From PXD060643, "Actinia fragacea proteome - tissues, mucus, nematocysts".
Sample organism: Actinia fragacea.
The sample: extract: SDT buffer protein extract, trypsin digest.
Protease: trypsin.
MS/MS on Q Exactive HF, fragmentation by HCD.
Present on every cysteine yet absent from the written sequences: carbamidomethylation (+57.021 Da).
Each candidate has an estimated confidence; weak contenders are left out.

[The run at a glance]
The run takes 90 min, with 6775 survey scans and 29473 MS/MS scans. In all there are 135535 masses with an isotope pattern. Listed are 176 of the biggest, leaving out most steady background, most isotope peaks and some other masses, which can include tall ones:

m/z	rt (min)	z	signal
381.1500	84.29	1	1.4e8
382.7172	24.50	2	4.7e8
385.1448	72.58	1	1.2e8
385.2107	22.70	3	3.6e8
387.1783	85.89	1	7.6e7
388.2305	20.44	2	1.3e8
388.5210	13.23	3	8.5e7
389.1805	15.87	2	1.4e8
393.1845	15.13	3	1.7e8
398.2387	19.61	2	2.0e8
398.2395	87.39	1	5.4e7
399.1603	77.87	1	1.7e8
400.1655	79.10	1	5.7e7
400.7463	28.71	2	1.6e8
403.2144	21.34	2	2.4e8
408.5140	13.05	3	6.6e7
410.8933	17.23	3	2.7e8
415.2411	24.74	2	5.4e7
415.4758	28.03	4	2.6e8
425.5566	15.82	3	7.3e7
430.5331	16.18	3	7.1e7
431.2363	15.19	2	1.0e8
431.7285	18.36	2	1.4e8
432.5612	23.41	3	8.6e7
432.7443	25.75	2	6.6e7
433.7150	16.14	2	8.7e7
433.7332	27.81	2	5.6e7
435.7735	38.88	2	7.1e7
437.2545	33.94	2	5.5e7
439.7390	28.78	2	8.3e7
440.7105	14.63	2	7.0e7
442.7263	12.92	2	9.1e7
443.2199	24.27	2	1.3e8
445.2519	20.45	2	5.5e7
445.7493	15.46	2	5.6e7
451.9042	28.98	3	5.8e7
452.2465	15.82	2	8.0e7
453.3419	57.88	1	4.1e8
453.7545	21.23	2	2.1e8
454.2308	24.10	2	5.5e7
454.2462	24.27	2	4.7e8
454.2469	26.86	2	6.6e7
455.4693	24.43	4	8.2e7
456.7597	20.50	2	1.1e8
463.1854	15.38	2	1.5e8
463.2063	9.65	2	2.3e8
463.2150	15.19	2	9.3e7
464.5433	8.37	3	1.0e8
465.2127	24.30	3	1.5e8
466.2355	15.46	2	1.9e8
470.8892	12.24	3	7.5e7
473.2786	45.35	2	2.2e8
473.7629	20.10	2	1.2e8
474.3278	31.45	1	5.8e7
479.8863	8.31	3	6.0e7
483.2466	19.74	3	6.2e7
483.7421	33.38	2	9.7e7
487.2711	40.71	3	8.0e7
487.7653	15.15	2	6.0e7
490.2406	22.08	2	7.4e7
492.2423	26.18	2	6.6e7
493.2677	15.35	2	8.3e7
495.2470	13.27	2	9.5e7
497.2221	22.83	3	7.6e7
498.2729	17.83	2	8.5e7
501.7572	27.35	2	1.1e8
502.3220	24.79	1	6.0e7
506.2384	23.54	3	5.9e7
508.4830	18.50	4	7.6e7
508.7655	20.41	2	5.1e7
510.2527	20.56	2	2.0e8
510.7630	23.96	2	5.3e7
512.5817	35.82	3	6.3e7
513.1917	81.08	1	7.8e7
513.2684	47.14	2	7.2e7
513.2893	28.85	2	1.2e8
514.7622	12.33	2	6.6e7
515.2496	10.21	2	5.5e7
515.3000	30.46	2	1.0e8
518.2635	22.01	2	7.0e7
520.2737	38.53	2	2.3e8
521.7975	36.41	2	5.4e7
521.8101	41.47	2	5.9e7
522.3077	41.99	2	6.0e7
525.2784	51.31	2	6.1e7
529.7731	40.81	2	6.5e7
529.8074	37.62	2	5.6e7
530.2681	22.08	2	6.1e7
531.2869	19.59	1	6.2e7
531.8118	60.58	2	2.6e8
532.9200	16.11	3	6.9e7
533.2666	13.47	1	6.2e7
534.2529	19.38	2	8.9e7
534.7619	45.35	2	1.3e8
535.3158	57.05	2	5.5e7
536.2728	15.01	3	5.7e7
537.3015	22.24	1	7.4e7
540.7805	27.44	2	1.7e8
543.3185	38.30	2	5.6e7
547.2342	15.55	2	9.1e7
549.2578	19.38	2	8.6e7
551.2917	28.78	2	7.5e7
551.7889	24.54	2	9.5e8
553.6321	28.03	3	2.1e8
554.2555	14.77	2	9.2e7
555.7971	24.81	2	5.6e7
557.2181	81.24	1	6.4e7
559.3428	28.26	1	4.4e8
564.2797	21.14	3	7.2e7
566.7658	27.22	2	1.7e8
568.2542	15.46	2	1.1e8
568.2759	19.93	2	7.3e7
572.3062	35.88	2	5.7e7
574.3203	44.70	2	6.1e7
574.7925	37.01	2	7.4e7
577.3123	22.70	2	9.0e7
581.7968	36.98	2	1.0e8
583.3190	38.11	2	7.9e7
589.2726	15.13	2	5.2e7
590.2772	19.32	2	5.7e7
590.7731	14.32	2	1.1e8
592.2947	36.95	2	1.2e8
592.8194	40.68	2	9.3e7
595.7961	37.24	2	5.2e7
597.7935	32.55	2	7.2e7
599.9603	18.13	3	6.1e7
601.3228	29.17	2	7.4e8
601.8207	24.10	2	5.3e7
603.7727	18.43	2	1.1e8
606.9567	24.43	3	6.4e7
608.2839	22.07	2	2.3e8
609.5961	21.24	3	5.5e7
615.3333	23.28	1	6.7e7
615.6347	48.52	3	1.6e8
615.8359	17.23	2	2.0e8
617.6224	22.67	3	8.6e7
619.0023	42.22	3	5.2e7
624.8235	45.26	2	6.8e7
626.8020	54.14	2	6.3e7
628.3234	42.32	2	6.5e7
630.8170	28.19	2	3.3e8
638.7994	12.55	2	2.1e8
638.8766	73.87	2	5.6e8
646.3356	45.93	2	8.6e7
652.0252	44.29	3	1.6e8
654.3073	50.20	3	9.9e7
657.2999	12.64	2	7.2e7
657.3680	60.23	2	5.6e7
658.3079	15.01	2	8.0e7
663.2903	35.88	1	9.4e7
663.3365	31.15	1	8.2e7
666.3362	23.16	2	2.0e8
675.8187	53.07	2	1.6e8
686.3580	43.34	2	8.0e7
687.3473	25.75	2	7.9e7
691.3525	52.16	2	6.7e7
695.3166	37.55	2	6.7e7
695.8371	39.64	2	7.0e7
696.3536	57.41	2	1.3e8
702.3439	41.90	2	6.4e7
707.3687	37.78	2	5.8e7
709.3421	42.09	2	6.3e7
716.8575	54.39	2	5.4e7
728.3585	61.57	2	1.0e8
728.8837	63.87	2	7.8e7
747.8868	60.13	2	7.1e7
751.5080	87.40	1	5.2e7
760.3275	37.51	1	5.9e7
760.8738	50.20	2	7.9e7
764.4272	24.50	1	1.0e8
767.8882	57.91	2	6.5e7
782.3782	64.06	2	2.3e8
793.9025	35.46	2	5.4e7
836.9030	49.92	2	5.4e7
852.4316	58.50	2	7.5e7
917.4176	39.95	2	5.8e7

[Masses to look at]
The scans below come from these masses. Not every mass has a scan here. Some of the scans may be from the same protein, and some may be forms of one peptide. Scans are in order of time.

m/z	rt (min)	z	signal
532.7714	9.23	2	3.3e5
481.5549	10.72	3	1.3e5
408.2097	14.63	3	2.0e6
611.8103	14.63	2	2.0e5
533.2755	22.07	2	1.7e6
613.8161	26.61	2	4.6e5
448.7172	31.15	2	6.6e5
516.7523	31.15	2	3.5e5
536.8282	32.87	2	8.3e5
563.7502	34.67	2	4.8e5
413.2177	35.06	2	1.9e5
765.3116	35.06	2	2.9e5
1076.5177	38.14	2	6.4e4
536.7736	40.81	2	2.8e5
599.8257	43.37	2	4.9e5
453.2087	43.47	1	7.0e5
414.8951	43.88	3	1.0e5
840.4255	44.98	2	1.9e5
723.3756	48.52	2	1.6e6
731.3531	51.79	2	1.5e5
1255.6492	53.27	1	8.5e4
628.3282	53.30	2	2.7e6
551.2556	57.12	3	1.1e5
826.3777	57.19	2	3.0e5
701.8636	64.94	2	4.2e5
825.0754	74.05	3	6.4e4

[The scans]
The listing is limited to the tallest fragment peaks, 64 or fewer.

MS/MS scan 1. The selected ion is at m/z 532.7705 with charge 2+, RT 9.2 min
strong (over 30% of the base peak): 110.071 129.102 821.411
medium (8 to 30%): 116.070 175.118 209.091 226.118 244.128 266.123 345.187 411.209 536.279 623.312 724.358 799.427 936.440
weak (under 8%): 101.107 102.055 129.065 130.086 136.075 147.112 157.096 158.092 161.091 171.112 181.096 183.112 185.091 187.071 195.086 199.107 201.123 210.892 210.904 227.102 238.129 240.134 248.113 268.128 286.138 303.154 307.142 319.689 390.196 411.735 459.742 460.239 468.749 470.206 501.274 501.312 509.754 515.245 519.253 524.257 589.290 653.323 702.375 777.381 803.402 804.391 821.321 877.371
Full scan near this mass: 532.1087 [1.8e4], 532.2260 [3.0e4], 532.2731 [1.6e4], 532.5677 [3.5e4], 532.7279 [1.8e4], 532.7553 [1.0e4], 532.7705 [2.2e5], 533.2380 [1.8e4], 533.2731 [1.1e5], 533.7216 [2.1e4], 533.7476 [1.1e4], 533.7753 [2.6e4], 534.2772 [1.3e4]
Peaks accounted for: 101.107: a1, 136.075: Imm-Y, 157.096: internal SP-CO, 158.092: y1-NH3, 171.112: internal PT-CO, 175.118: y1, 181.096: internal PT-H2O, 185.091: internal SP, 199.107: internal PT, 226.118: b2-H2O, 227.102: b2-NH3, 244.128: b2, 268.128: internal PTS-H2O, 286.138: internal PTS, 303.154: y5-H2O++, 411.209: y7++, 519.253: y4-NH3, 524.257: p-NH3++, 536.279: y4, 623.312: y5, 724.358: y6, 803.402: y7-H2O, 804.391: y7-NH3, 821.411: y7, 936.440: y8
Hits:
1. KDPTSPTYR 0.99

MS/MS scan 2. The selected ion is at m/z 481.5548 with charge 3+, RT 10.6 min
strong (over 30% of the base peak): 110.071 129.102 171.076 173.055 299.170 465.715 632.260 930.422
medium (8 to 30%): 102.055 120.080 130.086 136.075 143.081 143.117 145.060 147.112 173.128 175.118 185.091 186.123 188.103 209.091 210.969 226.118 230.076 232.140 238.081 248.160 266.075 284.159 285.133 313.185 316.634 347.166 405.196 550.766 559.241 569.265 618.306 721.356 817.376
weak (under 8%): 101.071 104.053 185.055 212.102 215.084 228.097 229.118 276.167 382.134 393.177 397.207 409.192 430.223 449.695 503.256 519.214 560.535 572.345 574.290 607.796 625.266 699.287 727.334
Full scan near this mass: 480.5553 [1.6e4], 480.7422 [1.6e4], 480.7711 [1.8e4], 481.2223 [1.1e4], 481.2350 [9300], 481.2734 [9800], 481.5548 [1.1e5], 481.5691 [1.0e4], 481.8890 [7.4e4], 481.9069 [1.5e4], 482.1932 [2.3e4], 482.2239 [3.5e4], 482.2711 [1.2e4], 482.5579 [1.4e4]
Peaks accounted for: 145.060: a2, 173.055: b2, 175.118: y1, 228.097: internal GGP(ox), 230.076: b3, 232.140: y2, 284.159: internal P(ox)GL, 299.170: internal P(ox)GK, 316.634: y6++, 347.166: y3, 382.134: b5-H2O, 397.207: internal P(ox)GLP(ox), 405.196: y12+++, 409.192: y8++, 465.715: y9++, 519.214: y5, 550.766: y11++, 632.260: y6, 817.376: y8, 930.422: y9
Hits:
1. DGGP(ox)GLP(ox)GKP(ox)GDDGR 0.90

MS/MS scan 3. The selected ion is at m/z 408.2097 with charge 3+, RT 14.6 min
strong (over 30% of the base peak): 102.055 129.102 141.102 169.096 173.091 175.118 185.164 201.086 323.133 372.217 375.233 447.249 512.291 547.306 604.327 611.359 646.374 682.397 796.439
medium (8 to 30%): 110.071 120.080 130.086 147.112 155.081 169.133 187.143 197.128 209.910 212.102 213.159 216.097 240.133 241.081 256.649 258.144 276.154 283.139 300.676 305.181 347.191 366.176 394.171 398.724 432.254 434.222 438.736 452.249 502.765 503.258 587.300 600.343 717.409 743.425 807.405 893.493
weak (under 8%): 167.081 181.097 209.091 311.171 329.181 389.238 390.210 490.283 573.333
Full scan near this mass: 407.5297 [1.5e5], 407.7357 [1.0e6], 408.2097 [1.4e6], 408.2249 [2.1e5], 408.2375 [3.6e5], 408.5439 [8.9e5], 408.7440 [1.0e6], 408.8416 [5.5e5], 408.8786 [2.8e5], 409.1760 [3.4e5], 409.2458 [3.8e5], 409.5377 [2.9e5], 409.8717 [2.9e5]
Peaks accounted for: 102.055: Imm-E, 110.071: Imm-H, 173.091: a2, 175.118: y1, 201.086: b2, 256.649: y4++, 283.139: internal PNA, 375.233: y3, 390.210: y7-NH3++, 398.724: y7++, 438.736: y8-NH3++, 447.249: y8++, 502.765: y9-H2O++, 503.258: y9-NH3++, 512.291: y4, 611.359: y5, 682.397: y6, 796.439: y7, 893.493: y8
Hits:
1. AEEPNAVHSIR 0.99

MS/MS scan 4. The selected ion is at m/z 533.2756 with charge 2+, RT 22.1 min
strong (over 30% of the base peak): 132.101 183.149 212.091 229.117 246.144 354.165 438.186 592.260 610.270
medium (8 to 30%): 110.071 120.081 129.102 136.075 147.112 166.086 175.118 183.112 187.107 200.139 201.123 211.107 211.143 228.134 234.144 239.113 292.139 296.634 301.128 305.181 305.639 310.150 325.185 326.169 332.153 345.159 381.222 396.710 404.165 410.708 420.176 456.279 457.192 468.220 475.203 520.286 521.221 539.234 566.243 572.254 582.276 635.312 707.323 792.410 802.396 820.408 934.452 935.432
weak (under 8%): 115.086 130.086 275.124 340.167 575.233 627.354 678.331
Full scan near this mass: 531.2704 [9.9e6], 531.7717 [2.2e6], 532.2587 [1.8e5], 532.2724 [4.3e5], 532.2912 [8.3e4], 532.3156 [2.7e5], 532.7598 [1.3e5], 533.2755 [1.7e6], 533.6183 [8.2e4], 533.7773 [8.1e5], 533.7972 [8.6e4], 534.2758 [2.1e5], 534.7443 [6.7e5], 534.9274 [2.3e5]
Peaks accounted for: 110.071: Imm-H, 132.101: y1, 136.075: Imm-Y, 183.149: internal PI-CO, 211.143: internal PI, 228.134: y2-H2O, 229.117: y2-NH3, 239.113: internal HT, 246.144: y2, 275.124: internal HH, 292.139: internal HTA-H2O, 296.634: b5-H2O++, 301.128: b2, 305.639: b5++, 310.150: internal HTA, 325.185: internal PIN, 345.159: b6-H2O++, 354.165: b6++, 410.708: b7++, 420.176: b3-H2O, 438.186: b3, 456.279: y4, 521.221: b4-H2O, 539.234: b4, 582.276: a5, 592.260: b5-H2O, 610.270: b5, 707.323: b6, 792.410: a7, 802.396: b7-H2O, 820.408: b7, 934.452: b8
Hits:
1. YHHTAPINL 0.99

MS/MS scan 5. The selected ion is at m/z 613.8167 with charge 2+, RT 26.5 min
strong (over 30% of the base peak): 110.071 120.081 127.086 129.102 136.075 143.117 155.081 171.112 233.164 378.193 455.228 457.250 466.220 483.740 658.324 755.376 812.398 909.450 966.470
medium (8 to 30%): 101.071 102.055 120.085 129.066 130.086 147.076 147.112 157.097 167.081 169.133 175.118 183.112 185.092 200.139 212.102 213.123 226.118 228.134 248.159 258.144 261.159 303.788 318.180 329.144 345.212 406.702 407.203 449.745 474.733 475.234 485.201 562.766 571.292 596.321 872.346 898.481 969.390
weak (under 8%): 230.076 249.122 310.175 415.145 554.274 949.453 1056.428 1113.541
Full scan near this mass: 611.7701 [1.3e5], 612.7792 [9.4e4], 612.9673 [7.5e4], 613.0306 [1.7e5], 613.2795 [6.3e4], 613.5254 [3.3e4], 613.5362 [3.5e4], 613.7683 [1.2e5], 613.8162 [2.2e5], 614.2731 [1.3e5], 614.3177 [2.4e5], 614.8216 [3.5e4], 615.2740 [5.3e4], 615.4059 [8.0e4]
Peaks accounted for: 120.081: Imm-F, 127.086: internal GP-CO, 155.081: internal GP, 157.097: internal PS-CO, 167.081: internal PS-H2O, 175.118: y1, 185.092: internal PS, 212.102: internal NP, 233.164: a2, 261.159: b2, 318.180: b3, 378.193: y7++, 406.702: y8++, 455.228: y9++, 457.250: y4, 474.733: y10-H2O++, 475.234: y10-H2O++ iso1, 483.740: y10++, 571.292: y5, 658.324: y6, 755.376: y7, 812.398: y8, 909.450: y9, 949.453: y10-NH3, 966.470: y10, 1113.541: y11
Hits:
1. LFGPGPSNPNAR 0.99

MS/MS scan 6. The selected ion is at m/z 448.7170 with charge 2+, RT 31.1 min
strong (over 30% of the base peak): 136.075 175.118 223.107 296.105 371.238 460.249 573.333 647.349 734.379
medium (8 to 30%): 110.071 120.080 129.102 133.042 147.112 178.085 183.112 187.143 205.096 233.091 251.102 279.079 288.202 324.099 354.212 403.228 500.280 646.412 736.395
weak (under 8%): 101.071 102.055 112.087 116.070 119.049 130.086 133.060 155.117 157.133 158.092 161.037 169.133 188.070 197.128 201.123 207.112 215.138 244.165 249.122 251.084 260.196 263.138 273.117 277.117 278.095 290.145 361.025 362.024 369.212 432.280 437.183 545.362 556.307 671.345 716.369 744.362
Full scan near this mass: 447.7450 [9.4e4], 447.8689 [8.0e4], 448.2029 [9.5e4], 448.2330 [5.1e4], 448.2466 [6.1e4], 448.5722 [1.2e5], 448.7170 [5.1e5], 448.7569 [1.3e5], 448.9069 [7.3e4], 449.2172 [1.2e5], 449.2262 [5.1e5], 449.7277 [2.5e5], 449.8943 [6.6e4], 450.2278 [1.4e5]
Peaks accounted for: 112.087: Imm-R-NH3, 133.042: a1, 136.075: Imm-Y, 158.092: y1-NH3, 175.118: y1, 273.117: y2-NH3, 290.145: y2, 296.105: a2, 324.099: b2, 403.228: y3, 437.183: b3, 460.249: y4, 556.307: y5-NH3, 573.333: y5, 736.395: y6
Hits:
1. CYLGLDR 0.99

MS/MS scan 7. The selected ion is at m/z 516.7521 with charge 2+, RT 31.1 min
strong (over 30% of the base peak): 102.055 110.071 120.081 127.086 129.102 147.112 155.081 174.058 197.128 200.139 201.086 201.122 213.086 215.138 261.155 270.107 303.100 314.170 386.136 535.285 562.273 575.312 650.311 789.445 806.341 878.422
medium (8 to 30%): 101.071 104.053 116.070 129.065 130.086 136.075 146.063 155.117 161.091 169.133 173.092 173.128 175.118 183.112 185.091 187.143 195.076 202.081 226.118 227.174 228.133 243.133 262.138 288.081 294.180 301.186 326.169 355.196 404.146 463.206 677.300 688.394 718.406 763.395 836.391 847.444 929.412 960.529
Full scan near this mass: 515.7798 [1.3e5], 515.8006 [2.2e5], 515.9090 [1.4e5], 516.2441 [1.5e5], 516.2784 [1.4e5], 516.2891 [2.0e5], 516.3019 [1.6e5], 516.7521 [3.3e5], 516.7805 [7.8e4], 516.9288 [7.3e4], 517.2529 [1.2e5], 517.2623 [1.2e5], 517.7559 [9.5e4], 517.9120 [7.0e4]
Peaks accounted for: 120.081: Imm-F, 127.086: a2, 129.102: y1-H2O, 130.086: y1-NH3, 147.112: y1, 155.081: b2, 270.107: b3, 294.180: y2, 326.169: internal PDL, 535.285: y5, 650.311: y6, 763.395: y7, 878.422: y8
Hits:
1. GPDLDGPSFK 0.99

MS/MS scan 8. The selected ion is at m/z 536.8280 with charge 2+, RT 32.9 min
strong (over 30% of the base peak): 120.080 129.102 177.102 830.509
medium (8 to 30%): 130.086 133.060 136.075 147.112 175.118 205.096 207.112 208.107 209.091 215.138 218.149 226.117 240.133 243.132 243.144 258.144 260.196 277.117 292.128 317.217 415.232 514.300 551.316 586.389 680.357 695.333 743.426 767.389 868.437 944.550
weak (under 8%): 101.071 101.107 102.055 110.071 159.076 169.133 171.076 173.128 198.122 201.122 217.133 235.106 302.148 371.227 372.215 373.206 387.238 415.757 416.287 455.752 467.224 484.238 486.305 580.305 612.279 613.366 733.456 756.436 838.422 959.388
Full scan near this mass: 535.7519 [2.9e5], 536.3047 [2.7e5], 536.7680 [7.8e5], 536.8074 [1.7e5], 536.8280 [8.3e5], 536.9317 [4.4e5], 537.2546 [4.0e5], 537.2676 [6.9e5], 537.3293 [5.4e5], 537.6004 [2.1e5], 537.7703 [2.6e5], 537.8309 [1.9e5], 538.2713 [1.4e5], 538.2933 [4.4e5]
Peaks accounted for: 101.107: a1, 120.080: Imm-F, 129.102: y1-H2O, 130.086: y1-NH3, 147.112: y1, 201.122: y2-NH3, 218.149: y2, 226.117: b2-NH3, 243.144: b2, 302.148: internal PFG, 317.217: y3, 415.232: internal PFGL, 415.757: y8++, 416.287: y4, 514.300: internal PFGLV, 586.389: y6, 613.366: internal PFGLVV, 733.456: y7, 756.436: b7, 830.509: y8, 944.550: y9
Hits:
1. KNPFGLVVAK 0.99

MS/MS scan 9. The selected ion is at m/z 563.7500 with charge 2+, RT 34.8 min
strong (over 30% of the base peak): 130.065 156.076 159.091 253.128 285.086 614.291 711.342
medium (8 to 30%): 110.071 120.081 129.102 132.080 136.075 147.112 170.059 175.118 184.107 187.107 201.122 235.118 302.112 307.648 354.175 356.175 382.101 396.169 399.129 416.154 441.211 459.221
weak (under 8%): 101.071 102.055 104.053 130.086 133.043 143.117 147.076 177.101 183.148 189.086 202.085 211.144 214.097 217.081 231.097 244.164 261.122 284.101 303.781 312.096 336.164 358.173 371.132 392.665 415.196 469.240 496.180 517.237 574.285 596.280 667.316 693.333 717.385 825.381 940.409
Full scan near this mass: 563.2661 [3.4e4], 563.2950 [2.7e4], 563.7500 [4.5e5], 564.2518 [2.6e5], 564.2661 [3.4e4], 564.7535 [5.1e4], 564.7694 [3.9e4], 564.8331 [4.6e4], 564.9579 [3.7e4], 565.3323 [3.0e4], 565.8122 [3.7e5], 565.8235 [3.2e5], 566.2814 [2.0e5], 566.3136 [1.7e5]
Peaks accounted for: 110.071: Imm-H, 136.075: Imm-Y, 156.076: y1, 159.091: Imm-W, 235.118: y2-H2O, 253.128: y2, 261.122: internal PY, 284.101: b2-H2O, 302.112: b2, 307.648: y5++, 336.164: y3-H2O, 354.175: y3, 356.175: y6++, 358.173: internal PPY, 399.129: b3-NH3, 416.154: b3, 459.221: internal PPYT, 496.180: b4-NH3, 517.237: y4, 596.280: y5-H2O, 614.291: y5, 693.333: y6-H2O, 711.342: y6, 825.381: y7, 940.409: y8
Hits:
1. WDNPPYTPH 0.99

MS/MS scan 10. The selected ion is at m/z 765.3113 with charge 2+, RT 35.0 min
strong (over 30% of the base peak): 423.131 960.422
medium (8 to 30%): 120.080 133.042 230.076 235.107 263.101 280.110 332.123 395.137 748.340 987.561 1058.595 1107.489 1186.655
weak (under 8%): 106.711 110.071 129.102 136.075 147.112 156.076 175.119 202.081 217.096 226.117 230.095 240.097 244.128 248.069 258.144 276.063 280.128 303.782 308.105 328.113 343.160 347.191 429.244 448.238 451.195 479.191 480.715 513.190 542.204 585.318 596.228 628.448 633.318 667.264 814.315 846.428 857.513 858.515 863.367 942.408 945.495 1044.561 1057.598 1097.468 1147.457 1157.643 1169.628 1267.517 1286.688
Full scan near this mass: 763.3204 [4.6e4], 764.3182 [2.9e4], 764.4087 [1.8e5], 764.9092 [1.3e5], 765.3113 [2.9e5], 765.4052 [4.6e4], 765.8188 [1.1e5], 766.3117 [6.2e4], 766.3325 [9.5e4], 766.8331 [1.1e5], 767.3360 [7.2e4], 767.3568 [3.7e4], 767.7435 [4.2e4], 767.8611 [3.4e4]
Peaks accounted for: 120.080: Imm-F, 129.102: y1-H2O, 133.042: Imm-C(cam), 147.112: y1, 202.081: internal DN-CO, 226.117: internal ATA-H2O, 230.076: internal DN, 235.107: a2, 244.128: internal ATA, 248.069: internal DC-CO, 258.144: y2-H2O, 263.101: b2, 276.063: internal DC, 280.110: internal CF-CO, 308.105: internal CF, 328.113: internal PDD, 347.191: y3, 395.137: a3, 423.131: b3, 448.238: y4, 480.715: y9++, 513.190: internal PDDNA, 633.318: y6, 748.340: y7, 863.367: y8, 942.408: y9-H2O, 960.422: y9, 1107.489: y10, 1267.517: y11
Hits:
1. FDCFPDDNATAEK 0.99

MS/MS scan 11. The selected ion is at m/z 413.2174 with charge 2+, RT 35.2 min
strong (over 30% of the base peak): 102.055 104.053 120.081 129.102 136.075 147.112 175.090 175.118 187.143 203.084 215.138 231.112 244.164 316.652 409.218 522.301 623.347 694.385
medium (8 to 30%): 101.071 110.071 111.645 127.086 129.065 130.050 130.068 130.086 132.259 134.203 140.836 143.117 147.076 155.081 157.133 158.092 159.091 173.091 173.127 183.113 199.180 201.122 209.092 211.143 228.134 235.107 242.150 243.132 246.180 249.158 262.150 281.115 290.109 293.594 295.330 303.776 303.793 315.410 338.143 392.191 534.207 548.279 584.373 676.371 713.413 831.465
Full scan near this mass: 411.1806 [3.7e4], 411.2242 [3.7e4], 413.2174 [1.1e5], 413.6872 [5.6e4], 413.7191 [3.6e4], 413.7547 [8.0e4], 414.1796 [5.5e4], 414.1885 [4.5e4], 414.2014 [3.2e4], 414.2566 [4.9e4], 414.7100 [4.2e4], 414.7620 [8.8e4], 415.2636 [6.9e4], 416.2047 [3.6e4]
Peaks accounted for: 104.053: Imm-M, 120.081: Imm-F, 158.092: y1-NH3, 175.090: a2, 175.118: y1, 203.084: b2, 262.150: y2, 392.191: y3-NH3, 409.218: y3, 522.301: y4, 623.347: y5, 676.371: y6-H2O, 694.385: y6
Hits:
1. MATLFSR 0.99

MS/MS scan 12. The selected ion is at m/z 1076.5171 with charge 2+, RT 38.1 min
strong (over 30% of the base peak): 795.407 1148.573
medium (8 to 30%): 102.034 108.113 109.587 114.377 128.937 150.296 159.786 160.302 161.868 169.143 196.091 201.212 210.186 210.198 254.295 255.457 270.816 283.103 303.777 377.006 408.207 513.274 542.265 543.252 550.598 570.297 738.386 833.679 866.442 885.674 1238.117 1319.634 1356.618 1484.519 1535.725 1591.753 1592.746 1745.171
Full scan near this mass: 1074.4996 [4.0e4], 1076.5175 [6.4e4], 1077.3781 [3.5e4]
Peaks accounted for: 283.103: b4-NH3, 513.274: y5, 542.265: b6-H2O, 543.252: b6-NH3, 570.297: y6, 738.386: y8, 795.407: y9, 866.442: y10, 1148.573: y13, 1319.634: y15, 1356.618: b15, 1591.753: y18, 1592.746: y18 iso1
Hits:
1. GNAGLFGSQGNPGQAGPAGPSGPR as its M+1 isotope 0.90

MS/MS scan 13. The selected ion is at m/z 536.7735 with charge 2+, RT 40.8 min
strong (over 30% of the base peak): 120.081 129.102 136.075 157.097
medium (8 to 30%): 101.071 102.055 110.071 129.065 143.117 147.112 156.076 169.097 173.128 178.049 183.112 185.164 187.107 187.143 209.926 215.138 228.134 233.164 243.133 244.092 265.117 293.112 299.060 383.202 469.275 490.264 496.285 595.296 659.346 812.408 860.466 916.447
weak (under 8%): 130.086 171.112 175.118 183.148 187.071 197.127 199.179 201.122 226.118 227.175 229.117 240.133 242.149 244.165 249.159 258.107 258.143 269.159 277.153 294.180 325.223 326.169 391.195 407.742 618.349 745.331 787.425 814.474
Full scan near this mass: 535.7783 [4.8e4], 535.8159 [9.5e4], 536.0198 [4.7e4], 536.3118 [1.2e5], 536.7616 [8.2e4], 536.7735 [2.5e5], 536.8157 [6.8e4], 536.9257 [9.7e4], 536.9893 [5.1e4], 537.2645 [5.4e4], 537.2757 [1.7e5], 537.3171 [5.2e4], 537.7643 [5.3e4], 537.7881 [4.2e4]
Peaks accounted for: 102.055: Imm-E, 110.071: Imm-H, 129.102: a2, 136.075: Imm-Y, 156.076: y1, 157.097: b2, 228.134: b3, 258.107: internal AGE, 269.159: y2, 383.202: y3, 391.195: internal YLN, 496.285: y4, 659.346: y5, 916.447: y8
Hits:
1. GVAGEYLNLH 0.99

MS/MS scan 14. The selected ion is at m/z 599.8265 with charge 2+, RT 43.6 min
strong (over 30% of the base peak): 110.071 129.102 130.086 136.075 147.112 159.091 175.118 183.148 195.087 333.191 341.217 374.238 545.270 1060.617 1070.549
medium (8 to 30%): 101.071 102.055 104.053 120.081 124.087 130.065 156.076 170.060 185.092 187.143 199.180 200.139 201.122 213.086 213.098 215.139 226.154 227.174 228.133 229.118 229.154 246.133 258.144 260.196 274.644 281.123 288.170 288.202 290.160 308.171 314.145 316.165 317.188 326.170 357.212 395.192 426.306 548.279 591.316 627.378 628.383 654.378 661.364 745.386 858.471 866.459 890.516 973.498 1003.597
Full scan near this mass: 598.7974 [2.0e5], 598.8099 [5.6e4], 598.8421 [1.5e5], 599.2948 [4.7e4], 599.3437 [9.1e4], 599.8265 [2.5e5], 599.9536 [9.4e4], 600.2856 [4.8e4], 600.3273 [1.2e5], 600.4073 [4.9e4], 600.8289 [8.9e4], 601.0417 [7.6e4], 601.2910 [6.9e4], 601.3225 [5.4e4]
Peaks accounted for: 129.102: y1-H2O, 130.086: y1-NH3, 147.112: y1, 159.091: Imm-W, 226.154: b2, 316.165: y2-NH3, 326.170: internal PDL, 333.191: y2, 545.270: y4, 591.316: p-NH3++, 654.378: b6, 745.386: y6, 858.471: y7, 866.459: b8, 973.498: y8, 1070.549: y9
Hits:
1. KPDLSLPDWK 0.99

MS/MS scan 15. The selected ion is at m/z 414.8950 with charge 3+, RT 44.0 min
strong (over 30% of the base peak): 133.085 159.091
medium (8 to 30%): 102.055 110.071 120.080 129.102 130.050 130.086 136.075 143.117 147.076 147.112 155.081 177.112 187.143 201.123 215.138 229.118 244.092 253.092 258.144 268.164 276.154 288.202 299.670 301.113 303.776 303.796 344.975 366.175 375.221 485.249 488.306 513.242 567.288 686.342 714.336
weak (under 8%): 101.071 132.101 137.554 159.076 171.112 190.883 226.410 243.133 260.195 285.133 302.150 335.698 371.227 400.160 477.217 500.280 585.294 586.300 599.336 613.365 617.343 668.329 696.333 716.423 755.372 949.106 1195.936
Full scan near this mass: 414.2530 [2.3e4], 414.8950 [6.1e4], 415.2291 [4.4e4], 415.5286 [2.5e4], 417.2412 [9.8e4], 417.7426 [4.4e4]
Peaks accounted for: 102.055: Imm-E, 110.071: Imm-H, 120.080: Imm-F, 129.102: y1-H2O, 130.086: y1-NH3, 147.112: y1, 201.123: a2, 229.118: b2, 258.144: y2-H2O, 276.154: y2, 366.175: b3, 375.221: y3, 400.160: internal DHF, 485.249: a4, 488.306: y4, 513.242: b4, 599.336: y5-H2O, 617.343: y5, 755.372: b6
Hits:
1. LDHFIELVEK 0.99

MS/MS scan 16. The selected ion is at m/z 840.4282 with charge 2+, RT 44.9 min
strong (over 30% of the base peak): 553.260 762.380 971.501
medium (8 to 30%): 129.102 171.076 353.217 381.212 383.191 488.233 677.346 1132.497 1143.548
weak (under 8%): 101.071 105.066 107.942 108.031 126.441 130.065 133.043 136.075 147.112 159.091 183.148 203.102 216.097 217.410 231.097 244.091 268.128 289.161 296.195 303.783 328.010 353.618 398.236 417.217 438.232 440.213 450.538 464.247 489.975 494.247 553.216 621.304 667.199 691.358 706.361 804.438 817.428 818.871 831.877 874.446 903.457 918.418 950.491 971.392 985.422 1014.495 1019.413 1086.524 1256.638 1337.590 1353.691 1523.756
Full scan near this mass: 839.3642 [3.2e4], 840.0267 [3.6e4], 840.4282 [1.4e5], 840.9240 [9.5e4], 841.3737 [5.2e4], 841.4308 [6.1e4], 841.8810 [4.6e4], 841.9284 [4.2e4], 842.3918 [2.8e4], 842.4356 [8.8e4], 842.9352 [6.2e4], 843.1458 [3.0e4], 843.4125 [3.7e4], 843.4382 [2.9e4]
Peaks accounted for: 101.071: Imm-Q, 129.102: a2, 171.076: internal P(ox)G, 268.128: internal P(ox)GP, 289.161: y3, 381.212: internal P(ox)GPI, 383.191: internal PIGD, 417.217: y4, 438.232: internal P(ox)GPIG, 553.260: internal P(ox)GPIGD, 621.304: y6, 677.346: y14++, 762.380: y16++, 817.428: y8, 874.446: y9, 971.501: y10, 1086.524: y11, 1143.548: y12, 1256.638: y13, 1353.691: y14, 1523.756: y16
Hits:
1. GVP(ox)GPIGDPGPVGFQGGR 0.75

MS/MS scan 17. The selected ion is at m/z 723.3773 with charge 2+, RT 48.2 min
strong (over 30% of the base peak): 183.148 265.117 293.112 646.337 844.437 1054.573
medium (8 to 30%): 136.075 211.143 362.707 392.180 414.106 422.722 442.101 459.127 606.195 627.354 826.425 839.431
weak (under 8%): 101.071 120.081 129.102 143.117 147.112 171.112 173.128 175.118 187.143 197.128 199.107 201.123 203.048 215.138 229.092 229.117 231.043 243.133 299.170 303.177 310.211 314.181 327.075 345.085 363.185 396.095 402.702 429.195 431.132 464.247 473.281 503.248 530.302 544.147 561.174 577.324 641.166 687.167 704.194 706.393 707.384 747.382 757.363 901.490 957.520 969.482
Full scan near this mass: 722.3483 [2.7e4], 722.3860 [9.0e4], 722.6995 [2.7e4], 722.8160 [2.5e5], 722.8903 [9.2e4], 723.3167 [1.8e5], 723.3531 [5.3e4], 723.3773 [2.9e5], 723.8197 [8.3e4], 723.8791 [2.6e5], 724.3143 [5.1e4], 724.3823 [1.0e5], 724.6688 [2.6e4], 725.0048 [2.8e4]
Peaks accounted for: 129.102: y1-H2O, 136.075: Imm-Y, 147.112: y1, 171.112: internal PT-CO, 183.148: internal PI-CO, 197.128: internal VP, 199.107: internal PT, 201.123: internal EV-CO, 211.143: internal PI, 229.117: internal EV, 265.117: a2, 293.112: b2, 310.211: internal VPI, 363.185: y3, 392.180: b3, 422.722: y8++, 577.324: y11++, 646.337: y6, 747.382: y7, 826.425: y8-H2O, 844.437: y8, 957.520: y9, 1054.573: y10
Hits:
1. YEVPIPTPSVSEK 0.99

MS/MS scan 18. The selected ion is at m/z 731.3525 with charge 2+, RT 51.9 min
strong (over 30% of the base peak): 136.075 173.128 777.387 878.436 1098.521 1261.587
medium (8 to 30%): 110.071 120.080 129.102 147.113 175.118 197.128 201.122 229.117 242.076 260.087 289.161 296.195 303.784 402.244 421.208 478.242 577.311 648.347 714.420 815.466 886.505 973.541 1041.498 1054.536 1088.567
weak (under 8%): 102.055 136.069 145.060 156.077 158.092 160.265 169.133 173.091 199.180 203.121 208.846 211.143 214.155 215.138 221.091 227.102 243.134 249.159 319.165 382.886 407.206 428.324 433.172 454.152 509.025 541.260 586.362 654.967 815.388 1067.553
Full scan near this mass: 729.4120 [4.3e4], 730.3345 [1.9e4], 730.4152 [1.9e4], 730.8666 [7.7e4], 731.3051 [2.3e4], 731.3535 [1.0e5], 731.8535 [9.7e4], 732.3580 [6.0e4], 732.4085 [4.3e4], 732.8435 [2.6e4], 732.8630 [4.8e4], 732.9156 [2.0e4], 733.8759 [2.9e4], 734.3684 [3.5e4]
Peaks accounted for: 102.055: Imm-E, 136.075: Imm-Y, 158.092: y1-NH3, 173.091: internal AT, 173.128: a2, 175.118: y1, 201.122: b2, 221.091: internal YG, 407.206: y3, 421.208: b4, 478.242: y4, 577.311: y5, 648.347: y6, 777.387: y7, 878.436: y8, 1041.498: y9, 1098.521: y10, 1261.587: y11
Hits:
1. SLYGYTEAVATMR 0.99

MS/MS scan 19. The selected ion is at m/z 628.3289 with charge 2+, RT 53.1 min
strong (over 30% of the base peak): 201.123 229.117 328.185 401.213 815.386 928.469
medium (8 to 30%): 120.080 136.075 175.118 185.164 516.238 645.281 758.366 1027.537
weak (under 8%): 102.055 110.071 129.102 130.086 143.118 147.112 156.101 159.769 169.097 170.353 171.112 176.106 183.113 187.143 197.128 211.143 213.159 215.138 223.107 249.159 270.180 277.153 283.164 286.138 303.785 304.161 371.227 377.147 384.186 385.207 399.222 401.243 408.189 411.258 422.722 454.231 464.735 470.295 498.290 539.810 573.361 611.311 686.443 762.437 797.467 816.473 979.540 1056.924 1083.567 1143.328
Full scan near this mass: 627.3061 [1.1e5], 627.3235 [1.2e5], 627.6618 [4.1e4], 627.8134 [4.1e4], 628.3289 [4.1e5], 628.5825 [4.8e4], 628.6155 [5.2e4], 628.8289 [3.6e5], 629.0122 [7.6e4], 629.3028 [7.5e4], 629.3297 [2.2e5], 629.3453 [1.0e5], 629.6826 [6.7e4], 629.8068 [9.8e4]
Peaks accounted for: 102.055: Imm-E, 143.118: internal LG-CO, 171.112: internal LG, 175.118: y1, 185.164: internal IV-CO, 201.123: a2, 213.159: internal IV, 229.117: b2, 270.180: internal VLG, 304.161: y2, 328.185: b3, 384.186: y3-NH3, 401.213: y3, 464.735: y8++, 470.295: a5, 498.290: b5, 516.238: y4, 645.281: y5, 758.366: y6, 815.386: y7, 928.469: y8, 1027.537: y9
Hits:
1. DIVLGIEDPER 0.99

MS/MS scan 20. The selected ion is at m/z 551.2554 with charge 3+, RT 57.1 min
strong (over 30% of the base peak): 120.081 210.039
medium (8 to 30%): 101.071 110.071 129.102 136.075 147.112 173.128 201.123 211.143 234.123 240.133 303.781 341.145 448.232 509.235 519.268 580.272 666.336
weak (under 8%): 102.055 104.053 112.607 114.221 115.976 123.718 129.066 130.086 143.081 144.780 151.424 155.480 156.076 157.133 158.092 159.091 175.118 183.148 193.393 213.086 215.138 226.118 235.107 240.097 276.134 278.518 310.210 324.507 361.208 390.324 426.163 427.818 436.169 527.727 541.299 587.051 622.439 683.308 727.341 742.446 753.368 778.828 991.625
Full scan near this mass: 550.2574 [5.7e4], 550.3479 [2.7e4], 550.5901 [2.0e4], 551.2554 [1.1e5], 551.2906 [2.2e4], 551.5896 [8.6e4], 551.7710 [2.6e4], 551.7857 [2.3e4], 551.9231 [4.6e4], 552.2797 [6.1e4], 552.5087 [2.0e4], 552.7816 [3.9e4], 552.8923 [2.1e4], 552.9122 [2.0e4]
Peaks accounted for: 101.071: Imm-Q, 104.053: Imm-M, 120.081: Imm-F, 158.092: y1-NH3, 175.118: y1, 226.118: b2, 240.133: internal PAA, 276.134: internal AFG, 341.145: b3, 448.232: y4, 509.235: b5, 519.268: y5, 580.272: b6, 666.336: y6, 727.341: b7, 753.368: y7
Hits:
1. PQDPAAFGDSFAAMAR 0.99

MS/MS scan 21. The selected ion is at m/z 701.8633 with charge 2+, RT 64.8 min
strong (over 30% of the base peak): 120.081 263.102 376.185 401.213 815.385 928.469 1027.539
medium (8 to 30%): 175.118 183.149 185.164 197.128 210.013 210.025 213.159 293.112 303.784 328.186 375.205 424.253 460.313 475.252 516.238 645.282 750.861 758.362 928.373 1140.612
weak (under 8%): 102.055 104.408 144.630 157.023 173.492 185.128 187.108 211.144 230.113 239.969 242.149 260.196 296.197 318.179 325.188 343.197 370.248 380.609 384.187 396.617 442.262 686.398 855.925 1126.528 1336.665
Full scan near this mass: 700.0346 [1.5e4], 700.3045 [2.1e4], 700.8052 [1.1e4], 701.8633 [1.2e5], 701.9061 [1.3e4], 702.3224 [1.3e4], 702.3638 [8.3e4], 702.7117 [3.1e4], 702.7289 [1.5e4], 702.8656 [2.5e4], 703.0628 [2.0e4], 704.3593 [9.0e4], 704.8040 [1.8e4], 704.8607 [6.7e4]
Relative to scan 19, the neutral mass is about 147.07 Da heavier. Shared peaks include that scan's y1, y3, y4, y5, y6, y7, y8 and y9. Moved by the same mass: that scan's b2 to 376.185 (b3 here), b3 to 475.252 (b4 here).
Peaks accounted for: 102.055: Imm-E, 120.081: Imm-F, 175.118: y1, 185.164: internal IV-CO, 213.159: internal IV, 263.102: b2, 328.186: internal DIV, 376.185: b3, 384.187: y3-NH3, 401.213: y3, 475.252: b4, 516.238: y4, 645.282: y5, 758.362: y6, 815.385: y7, 928.469: y8, 1027.539: y9, 1140.612: y10
Hits:
1. FDIVLGIEDPER 0.99

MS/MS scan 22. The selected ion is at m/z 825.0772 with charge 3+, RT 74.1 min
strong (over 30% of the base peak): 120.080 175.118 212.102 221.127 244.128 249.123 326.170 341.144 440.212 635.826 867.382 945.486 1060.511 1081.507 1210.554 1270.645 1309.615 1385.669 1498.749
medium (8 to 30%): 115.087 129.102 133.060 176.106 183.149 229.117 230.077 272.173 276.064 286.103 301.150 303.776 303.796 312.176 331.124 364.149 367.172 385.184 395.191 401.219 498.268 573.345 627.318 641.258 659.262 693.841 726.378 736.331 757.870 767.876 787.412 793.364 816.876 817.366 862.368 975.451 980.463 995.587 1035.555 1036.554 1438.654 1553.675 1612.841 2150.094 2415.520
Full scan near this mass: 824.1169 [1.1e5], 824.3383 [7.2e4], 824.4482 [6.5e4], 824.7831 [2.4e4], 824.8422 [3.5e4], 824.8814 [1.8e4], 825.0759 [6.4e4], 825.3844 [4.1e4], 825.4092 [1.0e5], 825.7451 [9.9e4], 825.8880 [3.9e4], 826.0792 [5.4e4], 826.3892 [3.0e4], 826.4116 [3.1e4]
Peaks accounted for: 120.080: Imm-F, 175.118: y1, 212.102: internal NP, 221.127: a2, 229.117: internal ID, 230.077: internal DN, 249.123: b2, 312.176: y2, 326.170: internal IDP, 331.124: internal TDN, 364.149: b3, 367.172: internal PTW-H2O, 385.184: internal PTW, 401.219: internal TWI, 498.268: internal PTWI, 627.318: y11-NH3++, 635.826: y11++, 659.262: b6-NH3, 726.378: internal PTWIID, 787.412: y6, 862.368: b7, 945.486: y8, 975.451: b8, 1060.511: y9, 1270.645: y11, 1385.669: y12, 1498.749: y13
Hits:
1. FTDNPTWIIDPIDGTTNFIHR 0.99

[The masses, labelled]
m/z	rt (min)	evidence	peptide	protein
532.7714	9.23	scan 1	KDPTSPTYR	Neuroblast differentiation-associated protein AHNAK-like (A0A6P8IQS2)
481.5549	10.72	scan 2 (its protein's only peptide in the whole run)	DGGP(ox)GLP(ox)GKP(ox)GDDGR	Collagen alpha-1(I) chain-like (A0A6P8I2P7) (rests on one peptide)
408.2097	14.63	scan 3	AEEPNAVHSIR	Inositol-1-monophosphatase (A0A6P8I709)
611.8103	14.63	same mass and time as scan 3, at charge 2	AEEPNAVHSIR	Inositol-1-monophosphatase (A0A6P8I709)
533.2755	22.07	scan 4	YHHTAPINL	Alanine--glyoxylate aminotransferase (A0A6P8ICF4)
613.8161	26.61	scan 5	LFGPGPSNPNAR	Alanine--glyoxylate aminotransferase (A0A6P8ICF4)
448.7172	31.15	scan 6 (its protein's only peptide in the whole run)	CYLGLDR	Uncharacterized protein LOC116307463 (A0A6P8J9S9) (rests on one peptide)
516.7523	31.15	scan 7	GPDLDGPSFK	Neuroblast differentiation-associated protein AHNAK-like (A0A6P8IQS2)
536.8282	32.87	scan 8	KNPFGLVVAK	Lysosomal alpha-glucosidase-like (A0A6P8J4W8)
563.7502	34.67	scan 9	WDNPPYTPH	Lysosomal alpha-glucosidase-like (A0A6P8J4W8)
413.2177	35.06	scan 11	MATLFSR	Lysosomal alpha-glucosidase-like (A0A6P8J4W8)
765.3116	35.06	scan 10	FDCFPDDNATAEK	Lysosomal alpha-glucosidase-like (A0A6P8J4W8)
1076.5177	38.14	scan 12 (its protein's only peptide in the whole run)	GNAGLFGSQGNPGQAGPAGPSGPR as its M+1 isotope	Collagen alpha-1(I) chain-like (A0A6P8I2P7) (rests on one peptide)
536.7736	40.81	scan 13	GVAGEYLNLH	Uncharacterized protein LOC116287609 (A0A6P8HCB1)
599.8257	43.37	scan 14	KPDLSLPDWK	Neuroblast differentiation-associated protein AHNAK-like (A0A6P8IQS2)
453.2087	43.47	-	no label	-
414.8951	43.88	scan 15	LDHFIELVEK	Uncharacterized protein LOC116287609 (A0A6P8HCB1)
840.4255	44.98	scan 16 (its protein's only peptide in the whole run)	GVP(ox)GPIGDPGPVGFQGGR (uncertain)	Collagen alpha-1(I) chain-like (A0A6P8I2P7), if the peptide is right (rests on one peptide)
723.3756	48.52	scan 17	YEVPIPTPSVSEK	Lysosomal alpha-glucosidase-like (A0A6P8J4W8)
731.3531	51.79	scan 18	SLYGYTEAVATMR	Lysosomal alpha-glucosidase-like (A0A6P8J4W8)
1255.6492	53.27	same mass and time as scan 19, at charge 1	DIVLGIEDPER	Mammalian ependymin-related protein 1-like (A0A6P8I695)
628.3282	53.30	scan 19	DIVLGIEDPER	Mammalian ependymin-related protein 1-like (A0A6P8I695)
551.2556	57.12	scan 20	PQDPAAFGDSFAAMAR	Lysosomal alpha-glucosidase-like (A0A6P8J4W8)
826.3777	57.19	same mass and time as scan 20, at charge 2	PQDPAAFGDSFAAMAR	Lysosomal alpha-glucosidase-like (A0A6P8J4W8)
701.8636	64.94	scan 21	FDIVLGIEDPER	Mammalian ependymin-related protein 1-like (A0A6P8I695)
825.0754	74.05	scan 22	FTDNPTWIIDPIDGTTNFIHR	Inositol-1-monophosphatase (A0A6P8I709)

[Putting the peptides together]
- Scans 1, 7 and 14: 3 peptides of Neuroblast differentiation-associated protein AHNAK-like (LOC116303794, A0A6P8IQS2, Actinia tenebrosa). These scans cover residues 1080-1089, 1199-1208 and 1574-1582 of its 1900 residues.
- Scans 2 and 12: 2 peptides of Collagen alpha-1(I) chain-like (LOC116295454, A0A6P8I2P7, Actinia tenebrosa). These scans cover residues 468-491 and 692-706 of its 1609 residues. Scan 16 may belong here too.
- Scans 3 and 22: 2 peptides of Inositol-1-monophosphatase (LOC116296610, A0A6P8I709, Actinia tenebrosa). These scans cover residues 81-101 and 183-193 of its 276 residues.
- Scans 4 and 5: 2 peptides of Alanine--glyoxylate aminotransferase (LOC116300507, A0A6P8ICF4, Actinia tenebrosa). These scans cover residues 29-40 and 264-272 of its 396 residues.
- Scans 8, 9, 10, 11, 17, 18 and 20: 7 peptides of Lysosomal alpha-glucosidase-like (LOC116308764, A0A6P8J4W8, Actinia tenebrosa). These scans cover residues 34-46, 149-161, 233-239, 499-507, 534-546, 642-657 and 786-795 of its 905 residues.
- Scans 13 and 15: 2 peptides of Uncharacterized protein LOC116287609 (LOC116287609, A0A6P8HCB1, Actinia tenebrosa). These scans cover residues 49-58 and 602-611 of its 687 residues.
- Scans 19 and 21: 2 peptides of Mammalian ependymin-related protein 1-like (LOC116299581, A0A6P8I695, Actinia tenebrosa). These scans cover residues 178-189 of its 209 residues.